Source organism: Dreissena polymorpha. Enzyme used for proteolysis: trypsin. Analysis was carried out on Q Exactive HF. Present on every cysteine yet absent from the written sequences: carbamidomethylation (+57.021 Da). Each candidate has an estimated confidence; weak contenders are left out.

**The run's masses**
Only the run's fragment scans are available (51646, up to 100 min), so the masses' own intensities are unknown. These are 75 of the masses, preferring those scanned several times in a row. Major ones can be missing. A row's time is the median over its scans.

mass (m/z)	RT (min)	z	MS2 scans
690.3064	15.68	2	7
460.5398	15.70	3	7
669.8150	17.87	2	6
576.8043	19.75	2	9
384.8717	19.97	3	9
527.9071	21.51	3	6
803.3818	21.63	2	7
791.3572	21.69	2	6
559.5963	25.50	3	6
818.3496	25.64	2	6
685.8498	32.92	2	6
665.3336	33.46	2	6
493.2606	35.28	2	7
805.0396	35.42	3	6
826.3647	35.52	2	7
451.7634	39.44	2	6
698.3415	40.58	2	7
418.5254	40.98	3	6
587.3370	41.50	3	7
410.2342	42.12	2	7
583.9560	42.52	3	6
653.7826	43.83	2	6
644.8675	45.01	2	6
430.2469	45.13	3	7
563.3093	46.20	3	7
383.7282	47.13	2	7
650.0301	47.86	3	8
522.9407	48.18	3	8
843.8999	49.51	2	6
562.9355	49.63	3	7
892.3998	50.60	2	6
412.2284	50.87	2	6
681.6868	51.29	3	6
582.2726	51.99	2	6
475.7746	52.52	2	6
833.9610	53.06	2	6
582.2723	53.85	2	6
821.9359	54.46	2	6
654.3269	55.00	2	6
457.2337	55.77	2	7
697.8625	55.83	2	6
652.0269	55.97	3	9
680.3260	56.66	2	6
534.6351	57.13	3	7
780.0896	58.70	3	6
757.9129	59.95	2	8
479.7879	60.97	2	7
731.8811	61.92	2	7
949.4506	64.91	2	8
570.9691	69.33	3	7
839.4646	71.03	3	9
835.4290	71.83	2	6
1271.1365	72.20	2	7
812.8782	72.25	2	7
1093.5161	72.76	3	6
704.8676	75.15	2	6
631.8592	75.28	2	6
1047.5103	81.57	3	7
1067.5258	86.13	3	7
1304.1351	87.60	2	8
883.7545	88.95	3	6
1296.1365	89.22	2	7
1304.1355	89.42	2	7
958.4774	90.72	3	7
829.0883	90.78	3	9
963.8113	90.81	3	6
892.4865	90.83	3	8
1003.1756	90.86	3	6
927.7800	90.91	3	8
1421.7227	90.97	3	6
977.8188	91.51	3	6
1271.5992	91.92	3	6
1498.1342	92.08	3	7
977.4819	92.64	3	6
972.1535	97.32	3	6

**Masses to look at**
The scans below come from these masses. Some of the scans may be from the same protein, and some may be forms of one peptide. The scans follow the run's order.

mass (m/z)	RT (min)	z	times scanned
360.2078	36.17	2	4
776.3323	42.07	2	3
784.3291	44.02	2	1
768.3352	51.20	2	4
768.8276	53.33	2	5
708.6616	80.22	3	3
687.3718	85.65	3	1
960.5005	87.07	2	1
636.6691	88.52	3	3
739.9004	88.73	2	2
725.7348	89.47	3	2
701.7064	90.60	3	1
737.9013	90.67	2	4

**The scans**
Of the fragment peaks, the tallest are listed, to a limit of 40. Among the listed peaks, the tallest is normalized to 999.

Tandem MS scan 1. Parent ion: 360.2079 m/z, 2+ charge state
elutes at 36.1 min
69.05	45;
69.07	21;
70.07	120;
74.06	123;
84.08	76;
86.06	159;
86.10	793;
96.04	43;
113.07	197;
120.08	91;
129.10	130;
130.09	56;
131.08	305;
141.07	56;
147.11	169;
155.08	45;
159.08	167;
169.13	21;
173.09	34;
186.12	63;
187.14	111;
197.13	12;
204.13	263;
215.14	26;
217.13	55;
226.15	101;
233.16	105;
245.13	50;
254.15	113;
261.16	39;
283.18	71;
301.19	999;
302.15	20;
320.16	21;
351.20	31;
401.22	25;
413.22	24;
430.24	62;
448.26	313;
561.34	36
Sequence: GTIFPGK - confident, 99%
Peak labels: {"y3": 301.19, "imm L/I": 86.10, "y4": 448.26, "a2": 131.08, "y2": 204.13, "y1": 147.11, "b2": 159.08, "y1-H2O": 129.10, "imm T": 74.06, "imm P": 70.07, "b3-H2O": 254.15, "internal TI-CO": 187.14, "internal IF-CO": 233.16, "imm F": 120.08, "imm K-NH3": 84.08, "y3-H2O": 283.18, "y2-H2O": 186.12, "y4-H2O": 430.24, "b2-H2O": 141.07, "y1-NH3": 130.09, "internal FP-CO": 217.13, "internal FP": 245.13, "internal PG": 155.08, "internal IF": 261.16, "y5": 561.34, "p-H2O^2+": 351.20, "internal TI": 215.14, "b4-H2O": 401.22, "internal FPG": 302.15, "internal TI-H2O": 197.13}

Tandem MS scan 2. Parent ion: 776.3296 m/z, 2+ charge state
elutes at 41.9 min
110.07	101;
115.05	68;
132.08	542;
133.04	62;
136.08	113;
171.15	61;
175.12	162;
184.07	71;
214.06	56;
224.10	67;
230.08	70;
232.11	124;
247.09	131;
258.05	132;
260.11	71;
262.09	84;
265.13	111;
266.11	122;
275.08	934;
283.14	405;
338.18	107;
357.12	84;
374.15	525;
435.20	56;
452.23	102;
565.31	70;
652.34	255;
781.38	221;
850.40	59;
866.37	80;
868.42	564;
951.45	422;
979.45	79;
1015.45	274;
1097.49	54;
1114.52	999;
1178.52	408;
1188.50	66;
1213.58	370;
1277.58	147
Sequence: NCVYM(ox)SESLNYR - confident, 99%
Peak labels: {"y9-CH4SO": 1114.52, "b2": 275.08, "y7": 868.42, "b3": 374.15, "y8-CH4SO": 951.45, "y9": 1178.52, "y10-CH4SO": 1213.58, "y8": 1015.45, "y5": 652.34, "y6": 781.38, "y1": 175.12, "y10": 1277.58, "b2-NH3": 258.05, "a2": 247.09, "internal CV-CO": 232.11, "imm Y": 136.08, "y2": 338.18, "y3": 452.23, "b3-NH3": 357.12, "internal CV": 260.11, "y4": 565.31, "imm C(cam)": 133.04, "y7-H2O": 850.40, "y3-NH3": 435.20}

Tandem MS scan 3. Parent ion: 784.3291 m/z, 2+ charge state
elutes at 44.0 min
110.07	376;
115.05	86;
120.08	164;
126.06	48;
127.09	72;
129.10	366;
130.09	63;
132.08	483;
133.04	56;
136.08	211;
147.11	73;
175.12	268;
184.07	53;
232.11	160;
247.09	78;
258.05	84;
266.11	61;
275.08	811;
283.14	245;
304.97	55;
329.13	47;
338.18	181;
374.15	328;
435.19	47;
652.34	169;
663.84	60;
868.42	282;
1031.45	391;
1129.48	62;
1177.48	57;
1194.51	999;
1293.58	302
Against scan 2, this peptide measures about 16.00 Da heavier. Shared peaks include that scan's b2, b3, y1, y2, y5 and y7. Shifted by that mass: scan 2's y8 to 1031.45, y9 to 1194.51, y10 to 1293.58.
Sequence: NCVYM(diox)SESLNYR - fairly confident, 90%
Peak labels: {"y9": 1194.51, "b2": 275.08, "y8": 1031.45, "b3": 374.15, "y10": 1293.58, "y7": 868.42, "y1": 175.12, "imm Y": 136.08, "y2": 338.18, "y5": 652.34, "b2-NH3": 258.05, "a2": 247.09, "y9-NH3": 1177.48, "imm C(cam)": 133.04, "y3-NH3": 435.19}

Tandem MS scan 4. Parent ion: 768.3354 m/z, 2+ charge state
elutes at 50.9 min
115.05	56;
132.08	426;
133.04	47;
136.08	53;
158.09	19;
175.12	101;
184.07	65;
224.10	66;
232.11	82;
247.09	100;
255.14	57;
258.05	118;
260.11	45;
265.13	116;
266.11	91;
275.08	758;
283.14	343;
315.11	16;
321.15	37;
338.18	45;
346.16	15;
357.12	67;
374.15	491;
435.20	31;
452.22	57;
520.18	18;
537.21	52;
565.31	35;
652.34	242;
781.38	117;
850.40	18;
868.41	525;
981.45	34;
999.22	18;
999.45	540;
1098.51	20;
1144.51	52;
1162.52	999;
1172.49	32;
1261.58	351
Compared with scan 2, the neutral mass is about 15.99 Da lighter. Recurring here: scan 2's b3, y1, y2, y3, y4, y5, y6 and y7. Shifted by that mass: scan 2's y8 to 999.45, y9 to 1162.52, y10 to 1261.58.
Sequence: NCVYMSESLNYR - confident, 99%
Peak labels: {"y9": 1162.52, "b2": 275.08, "y8": 999.45, "y7": 868.41, "b3": 374.15, "y10": 1261.58, "y5": 652.34, "b2-NH3": 258.05, "y6": 781.38, "y1": 175.12, "a2": 247.09, "internal CV-CO": 232.11, "b3-NH3": 357.12, "y3": 452.22, "imm Y": 136.08, "y9-H2O": 1144.51, "b4": 537.21, "imm C(cam)": 133.04, "y2": 338.18, "internal CV": 260.11, "y2-NH3": 321.15, "y4": 565.31, "y8-H2O": 981.45, "y3-NH3": 435.20, "y1-NH3": 158.09, "b4-NH3": 520.18, "y7-H2O": 850.40, "a3": 346.16}

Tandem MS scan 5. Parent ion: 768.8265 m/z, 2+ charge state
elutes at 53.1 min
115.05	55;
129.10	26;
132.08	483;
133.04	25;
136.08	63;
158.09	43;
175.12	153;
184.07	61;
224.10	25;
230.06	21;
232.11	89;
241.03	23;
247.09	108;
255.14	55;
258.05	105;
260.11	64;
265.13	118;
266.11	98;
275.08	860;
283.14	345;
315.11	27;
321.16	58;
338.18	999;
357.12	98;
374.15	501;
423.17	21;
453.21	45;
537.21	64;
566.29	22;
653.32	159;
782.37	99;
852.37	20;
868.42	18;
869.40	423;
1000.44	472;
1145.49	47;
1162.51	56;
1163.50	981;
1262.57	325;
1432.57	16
Sequence: NCVYMSESLDYR - confident, 99%
Peak labels: {"y2": 338.18, "y9": 1163.50, "b2": 275.08, "b3": 374.15, "y8": 1000.44, "y7": 869.40, "y10": 1262.57, "y5": 653.32, "y1": 175.12, "a2": 247.09, "b2-NH3": 258.05, "y6": 782.37, "b3-NH3": 357.12, "internal CV-CO": 232.11, "b4": 537.21, "internal CV": 260.11, "imm Y": 136.08, "y2-NH3": 321.16, "y9-H2O": 1145.49, "y3": 453.21, "y1-NH3": 158.09, "imm C(cam)": 133.04, "y4": 566.29, "internal CVY": 423.17, "y7-NH3": 852.37}

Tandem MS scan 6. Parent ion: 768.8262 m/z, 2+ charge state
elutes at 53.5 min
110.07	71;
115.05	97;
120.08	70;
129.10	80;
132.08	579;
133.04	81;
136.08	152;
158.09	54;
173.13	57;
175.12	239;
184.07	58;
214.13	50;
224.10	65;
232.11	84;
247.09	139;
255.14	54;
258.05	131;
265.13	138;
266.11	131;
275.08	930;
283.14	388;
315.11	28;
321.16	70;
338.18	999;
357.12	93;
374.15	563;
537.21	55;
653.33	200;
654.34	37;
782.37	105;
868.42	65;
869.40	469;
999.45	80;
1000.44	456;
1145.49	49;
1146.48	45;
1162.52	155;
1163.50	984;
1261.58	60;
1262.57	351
Same precursor as scan 5 and at about the same time. Recurring here: scan 5's y1, y2, y5, y6, y7, y8, y9 and y10.
Sequence: NCVYMSESLDYR - confident, 99%
Peak labels: {"y2": 338.18, "y9": 1163.50, "b2": 275.08, "b3": 374.15, "y7": 869.40, "y8": 1000.44, "y10": 1262.57, "y1": 175.12, "y5": 653.33, "imm Y": 136.08, "a2": 247.09, "b2-NH3": 258.05, "y6": 782.37, "b3-NH3": 357.12, "imm C(cam)": 133.04, "y2-NH3": 321.16, "b4": 537.21, "y1-NH3": 158.09, "y9-H2O": 1145.49, "y9-NH3": 1146.48}

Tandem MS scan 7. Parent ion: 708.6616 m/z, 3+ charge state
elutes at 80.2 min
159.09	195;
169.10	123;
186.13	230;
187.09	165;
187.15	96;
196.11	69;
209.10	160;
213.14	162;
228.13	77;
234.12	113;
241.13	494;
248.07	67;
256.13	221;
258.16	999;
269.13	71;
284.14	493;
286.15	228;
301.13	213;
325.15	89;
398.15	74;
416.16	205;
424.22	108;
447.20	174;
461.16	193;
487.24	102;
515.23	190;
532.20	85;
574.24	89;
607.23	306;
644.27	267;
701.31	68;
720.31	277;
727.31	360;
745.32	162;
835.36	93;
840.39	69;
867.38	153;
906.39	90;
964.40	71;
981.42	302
Sequence: WVPASCVETINFLCYHAG - tentative, 45%; WVPASCVETLNFLCYHAG - tentative, 45%
Mass alone cannot separate the I and L versions.
Peak labels (top candidate): {"a2": 258.16, "y3": 284.14, "y5": 607.23, "y8": 981.42, "y6": 720.31, "internal PASCVE": 644.27, "b2": 286.15, "internal PAS": 256.13, "internal YH": 301.13, "internal PASC": 416.16, "imm W": 159.09, "internal CYH": 461.16, "internal PASCV": 515.23, "y4": 447.20, "internal HA": 209.10, "y7": 867.38, "internal PA": 169.10, "internal LCYH": 574.24, "internal CYHA": 532.20, "internal IN": 228.13, "y8-NH3": 964.40, "b6": 701.31, "internal SC": 248.07}

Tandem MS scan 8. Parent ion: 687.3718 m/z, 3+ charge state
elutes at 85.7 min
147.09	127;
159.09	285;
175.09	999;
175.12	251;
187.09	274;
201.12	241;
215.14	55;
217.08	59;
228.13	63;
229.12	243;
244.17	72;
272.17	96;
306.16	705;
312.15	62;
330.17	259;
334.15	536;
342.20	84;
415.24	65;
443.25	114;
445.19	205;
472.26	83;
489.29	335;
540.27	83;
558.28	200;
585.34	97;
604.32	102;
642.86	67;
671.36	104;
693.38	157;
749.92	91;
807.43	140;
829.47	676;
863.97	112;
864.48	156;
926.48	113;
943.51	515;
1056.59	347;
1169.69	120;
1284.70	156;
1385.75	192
Sequence: FWLDITDLLNPKDWKR - tentative, 50%; FWIDITDLLNPKDWKR - tentative, 50%
Mass alone cannot separate the I and L versions.
Peak labels (top candidate): {"a2": 306.16, "y6": 829.47, "b2": 334.15, "y7": 943.51, "y8": 1056.59, "y3": 489.29, "imm W": 159.09, "internal DIT": 330.17, "y1": 175.12, "internal LD": 229.12, "internal LD-CO": 201.12, "internal DITD": 445.19, "y11": 1385.75, "y11^2+": 693.38, "y10": 1284.70, "y13^2+": 807.43, "y9": 1169.69, "internal LDIT": 443.25, "y7-NH3": 926.48, "y14^2+": 863.97, "y4": 604.32, "y9^2+": 585.34, "y12^2+": 749.92, "internal LDI": 342.20, "y7^2+": 472.26, "y10^2+": 642.86, "internal LN": 228.13, "internal DIT-H2O": 312.15, "internal TD": 217.08, "internal IT": 215.14}

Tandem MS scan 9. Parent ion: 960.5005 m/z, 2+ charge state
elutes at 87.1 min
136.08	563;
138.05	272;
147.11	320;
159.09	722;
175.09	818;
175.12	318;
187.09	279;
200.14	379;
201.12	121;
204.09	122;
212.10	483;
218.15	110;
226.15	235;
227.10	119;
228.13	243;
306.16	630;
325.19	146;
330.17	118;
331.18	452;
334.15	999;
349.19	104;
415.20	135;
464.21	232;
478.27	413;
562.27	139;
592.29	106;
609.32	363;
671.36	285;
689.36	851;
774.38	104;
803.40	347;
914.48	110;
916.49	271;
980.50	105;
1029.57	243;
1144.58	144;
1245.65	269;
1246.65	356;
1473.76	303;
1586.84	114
Sequence: FWLDITDLLNPKDW(ox)K - leaning, 70%; FWIDITDLLNPKDW(ox)K - doubtful, 20%
Mass alone cannot separate the I and L versions.
Peak labels (top candidate): {"b2": 334.15, "y5": 689.36, "imm W": 159.09, "a2": 306.16, "internal NP": 212.10, "y2-H2O": 331.18, "internal LN-CO": 200.14, "y10 M+1": 1246.65, "y6": 803.40, "y1": 147.11, "y12": 1473.76, "y5-H2O": 671.36, "y7": 916.49, "y10": 1245.65, "y8": 1029.57, "internal LN": 228.13, "internal PK": 226.15, "y3": 464.21, "internal LNP": 325.19, "y9": 1144.58, "b4": 562.27, "internal WLD": 415.20, "internal DIT": 330.17, "y13": 1586.84, "y2": 349.19}

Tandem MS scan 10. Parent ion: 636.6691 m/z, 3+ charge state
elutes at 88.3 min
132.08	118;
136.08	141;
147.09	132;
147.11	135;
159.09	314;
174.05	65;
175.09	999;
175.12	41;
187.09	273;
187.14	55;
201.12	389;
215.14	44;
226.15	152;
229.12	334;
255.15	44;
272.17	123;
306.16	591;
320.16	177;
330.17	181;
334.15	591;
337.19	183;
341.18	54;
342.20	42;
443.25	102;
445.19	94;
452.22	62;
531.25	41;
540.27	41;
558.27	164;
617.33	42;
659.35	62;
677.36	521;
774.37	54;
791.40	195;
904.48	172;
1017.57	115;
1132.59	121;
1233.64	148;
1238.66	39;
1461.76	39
Sequence: FWLDITDLLNPKDW(kyn)K - leaning, 70%; FWIDITDLLNPKDW(kyn)K - doubtful, 20%
Mass alone cannot separate the I and L versions.
Peak labels (top candidate): {"b2": 334.15, "a2": 306.16, "y5": 677.36, "internal LD-CO": 201.12, "internal LD": 229.12, "imm W": 159.09, "y6": 791.40, "y2": 337.19, "internal DIT": 330.17, "y2-NH3": 320.16, "y7": 904.48, "internal PK": 226.15, "y10": 1233.64, "y1": 147.11, "y9": 1132.59, "y8": 1017.57, "internal LDIT": 443.25, "internal DITD": 445.19, "y3": 452.22, "y5-H2O": 659.35, "internal IT-CO": 187.14, "internal PKD": 341.18, "y6-NH3": 774.37, "internal IT": 215.14, "internal LDI": 342.20, "y10^2+": 617.33, "internal PKDW(kyn)": 531.25, "y12": 1461.76}

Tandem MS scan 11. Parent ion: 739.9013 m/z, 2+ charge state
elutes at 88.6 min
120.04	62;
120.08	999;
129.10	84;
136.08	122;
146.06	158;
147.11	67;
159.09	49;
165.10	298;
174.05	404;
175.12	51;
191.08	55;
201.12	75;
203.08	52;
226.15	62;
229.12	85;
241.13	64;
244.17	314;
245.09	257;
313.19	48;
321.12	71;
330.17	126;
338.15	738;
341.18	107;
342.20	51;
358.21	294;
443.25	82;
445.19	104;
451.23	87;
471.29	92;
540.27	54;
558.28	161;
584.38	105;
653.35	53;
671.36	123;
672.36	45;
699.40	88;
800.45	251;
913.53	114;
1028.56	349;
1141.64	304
Sequence: FW(kyn)LDITDLLNPK - leaning, 65%; FW(kyn)IDITDLLNPK - doubtful, 20%
Mass alone cannot separate the I and L versions.
Peak labels (top candidate): {"imm F": 120.08, "b2": 338.15, "y9": 1028.56, "y2": 244.17, "y10": 1141.64, "y3": 358.21, "y7": 800.45, "internal DIT": 330.17, "y8": 913.53, "y3-NH3": 341.18, "y5": 584.38, "internal DITD": 445.19, "y4": 471.29, "y6": 699.40, "b3": 451.23, "internal LD": 229.12, "y1-H2O": 129.10, "internal LDIT": 443.25, "internal LD-CO": 201.12, "y1": 147.11, "y2-H2O": 226.15, "internal LDI": 342.20, "imm W": 159.09}

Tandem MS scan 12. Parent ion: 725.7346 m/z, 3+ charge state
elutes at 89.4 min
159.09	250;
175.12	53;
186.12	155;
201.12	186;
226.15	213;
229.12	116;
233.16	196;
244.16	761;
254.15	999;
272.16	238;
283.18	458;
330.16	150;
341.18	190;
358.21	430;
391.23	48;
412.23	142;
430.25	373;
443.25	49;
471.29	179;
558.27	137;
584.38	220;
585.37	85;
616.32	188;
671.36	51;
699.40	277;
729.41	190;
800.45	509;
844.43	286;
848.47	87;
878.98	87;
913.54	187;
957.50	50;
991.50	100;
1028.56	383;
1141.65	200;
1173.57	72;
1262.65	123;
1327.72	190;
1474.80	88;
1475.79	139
Sequence: GTIFPGKFWLDITDLLNPK - tentative, 50%; GTIFPGKFWIDITDLLNPK - tentative, 50%
Mass alone cannot separate the I and L versions.
Peak labels (top candidate): {"b3-H2O": 254.15, "y2": 244.16, "y7": 800.45, "internal PGK": 283.18, "y3": 358.21, "y9": 1028.56, "internal FPGK": 430.25, "b15-NH3^2+": 844.43, "y6": 699.40, "imm W": 159.09, "b3": 272.16, "y5": 584.38, "y2-H2O": 226.15, "y10": 1141.65, "internal PGKFWL": 729.41, "y11": 1327.72, "y3-NH3": 341.18, "internal PGKFW": 616.32, "y8": 913.54, "internal LD-CO": 201.12, "y4": 471.29, "internal GK": 186.12, "internal DIT": 330.16, "y12 M+1": 1475.79, "b11": 1262.65, "internal LD": 229.12, "y12": 1474.80, "y15^2+": 878.98, "b8": 848.47, "b17-H2O^2+": 957.50, "internal LDIT": 443.25}

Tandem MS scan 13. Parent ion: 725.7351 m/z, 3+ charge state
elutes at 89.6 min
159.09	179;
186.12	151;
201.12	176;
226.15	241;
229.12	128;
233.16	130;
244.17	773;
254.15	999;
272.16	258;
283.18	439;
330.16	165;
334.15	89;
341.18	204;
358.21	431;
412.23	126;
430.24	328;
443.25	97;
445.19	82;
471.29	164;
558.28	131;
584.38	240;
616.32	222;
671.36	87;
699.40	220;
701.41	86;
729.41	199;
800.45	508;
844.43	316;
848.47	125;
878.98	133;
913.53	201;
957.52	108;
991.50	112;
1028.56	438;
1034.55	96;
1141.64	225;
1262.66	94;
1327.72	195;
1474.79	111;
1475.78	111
Sequence: GTIFPGKFWLDITDLLNPK - tentative, 50%; GTIFPGKFWIDITDLLNPK - tentative, 50%
Mass alone cannot separate the I and L versions.
Peak labels (top candidate): {"b3-H2O": 254.15, "y2": 244.17, "y7": 800.45, "internal PGK": 283.18, "y9": 1028.56, "y3": 358.21, "internal FPGK": 430.24, "b15-NH3^2+": 844.43, "b3": 272.16, "y2-H2O": 226.15, "y5": 584.38, "y10": 1141.64, "internal PGKFW": 616.32, "y6": 699.40, "y3-NH3": 341.18, "y8": 913.53, "internal PGKFWL": 729.41, "y11": 1327.72, "imm W": 159.09, "internal LD-CO": 201.12, "internal DIT": 330.16, "y4": 471.29, "internal GK": 186.12, "y15^2+": 878.98, "internal LD": 229.12, "b8": 848.47, "y12 M+1": 1475.78, "y12": 1474.79, "b17-H2O^2+": 957.52, "internal LDIT": 443.25, "b9": 1034.55, "b11": 1262.66, "internal FW": 334.15, "internal DITD": 445.19}

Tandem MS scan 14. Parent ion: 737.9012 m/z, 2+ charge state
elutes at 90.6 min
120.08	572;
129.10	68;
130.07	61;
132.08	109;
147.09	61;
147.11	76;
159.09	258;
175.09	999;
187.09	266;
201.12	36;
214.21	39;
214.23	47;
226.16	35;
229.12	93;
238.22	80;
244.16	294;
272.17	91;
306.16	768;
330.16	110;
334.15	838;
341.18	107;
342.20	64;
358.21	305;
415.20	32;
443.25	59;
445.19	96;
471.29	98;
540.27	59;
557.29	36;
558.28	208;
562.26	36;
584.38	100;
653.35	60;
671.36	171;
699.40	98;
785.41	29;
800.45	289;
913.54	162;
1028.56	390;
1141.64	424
Sequence: FWLDITDLLNPK - tentative, 50%; FWIDITDLLNPK - tentative, 50%
Mass alone cannot separate the I and L versions.
Peak labels (top candidate): {"b2": 334.15, "a2": 306.16, "imm F": 120.08, "y10": 1141.64, "y9": 1028.56, "y3": 358.21, "y2": 244.16, "y7": 800.45, "imm W": 159.09, "y8": 913.54, "internal DIT": 330.16, "y3-NH3": 341.18, "y5": 584.38, "y4": 471.29, "y6": 699.40, "internal DITD": 445.19, "internal LD": 229.12, "y1": 147.11, "y1-H2O": 129.10, "internal LDIT": 443.25, "internal LD-CO": 201.12, "b4": 562.26, "y2-H2O": 226.16, "internal WLD": 415.20}

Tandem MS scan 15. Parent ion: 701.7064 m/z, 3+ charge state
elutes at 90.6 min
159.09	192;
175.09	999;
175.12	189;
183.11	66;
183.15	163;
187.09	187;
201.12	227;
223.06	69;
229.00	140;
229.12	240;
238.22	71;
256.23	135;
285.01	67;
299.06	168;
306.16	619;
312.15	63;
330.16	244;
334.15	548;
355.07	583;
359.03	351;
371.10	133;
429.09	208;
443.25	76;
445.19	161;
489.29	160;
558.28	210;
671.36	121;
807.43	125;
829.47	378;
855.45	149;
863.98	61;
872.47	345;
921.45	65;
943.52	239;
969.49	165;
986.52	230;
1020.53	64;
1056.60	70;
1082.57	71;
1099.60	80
Sequence: FWLDITDLLNPK(carb)DWKR - doubtful, 25%; FWIDITDLLNPK(carb)DWKR - doubtful, 10%
Mass alone cannot separate the I and L versions.
Peak labels (top candidate): {"a2": 306.16, "b2": 334.15, "y6": 872.47, "internal DIT": 330.16, "y7": 986.52, "imm W": 159.09, "y1": 175.12, "y7-NH3": 969.49, "internal DITD": 445.19, "y3": 489.29, "y6-NH3": 855.45, "y8": 1099.60, "internal LDIT": 443.25, "y8-NH3": 1082.57, "internal DIT-H2O": 312.15}

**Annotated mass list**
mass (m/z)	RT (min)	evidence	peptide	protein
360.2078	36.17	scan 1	GTIFPGK	C-type lectin domain-containing protein (A0A9D4LF39)
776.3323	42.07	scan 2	NCVYM(ox)SESLNYR	C-type lectin domain-containing protein (A0A9D4LF39)
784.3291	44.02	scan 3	NCVYM(diox)SESLNYR	C-type lectin domain-containing protein (A0A9D4LF39)
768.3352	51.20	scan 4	NCVYMSESLNYR	C-type lectin domain-containing protein (A0A9D4LF39)
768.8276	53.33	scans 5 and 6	NCVYMSESLDYR	C-type lectin domain-containing protein (A0A9D4LF39) (or a close relative)
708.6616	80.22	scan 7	WVPASCVETINFLCYHAG (I or L uncertain)	C-type lectin domain-containing protein (A0A9D4LF39)
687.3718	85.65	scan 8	FWLDITDLLNPKDWKR (I or L uncertain)	C-type lectin domain-containing protein (A0A9D4LF39)
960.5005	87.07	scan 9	FWLDITDLLNPKDW(ox)K (I or L uncertain)	C-type lectin domain-containing protein (A0A9D4LF39)
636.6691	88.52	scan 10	FWLDITDLLNPKDW(kyn)K (I or L uncertain)	C-type lectin domain-containing protein (A0A9D4LF39)
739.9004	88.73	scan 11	FW(kyn)LDITDLLNPK (I or L uncertain)	C-type lectin domain-containing protein (A0A9D4LF39)
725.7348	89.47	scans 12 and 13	GTIFPGKFWLDITDLLNPK (I or L uncertain)	C-type lectin domain-containing protein (A0A9D4LF39)
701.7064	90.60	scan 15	FWLDITDLLNPK(carb)DWKR (only a guess)	C-type lectin domain-containing protein (A0A9D4LF39), if the peptide is right
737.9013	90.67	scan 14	FWLDITDLLNPK (I or L uncertain)	C-type lectin domain-containing protein (A0A9D4LF39)

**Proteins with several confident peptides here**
- Scans 1, 2, 3, 4, 5, 6, 7, 8, 9, 10, 11, 12, 13 and 14: 8 peptides of C-type lectin domain-containing protein (DPMN_099169, A0A9D4LF39). These scans cover residues 79-101 and 128-157 of its 200 residues. 1 of the peptides could also come from a close relative. Scan 15 may belong here too.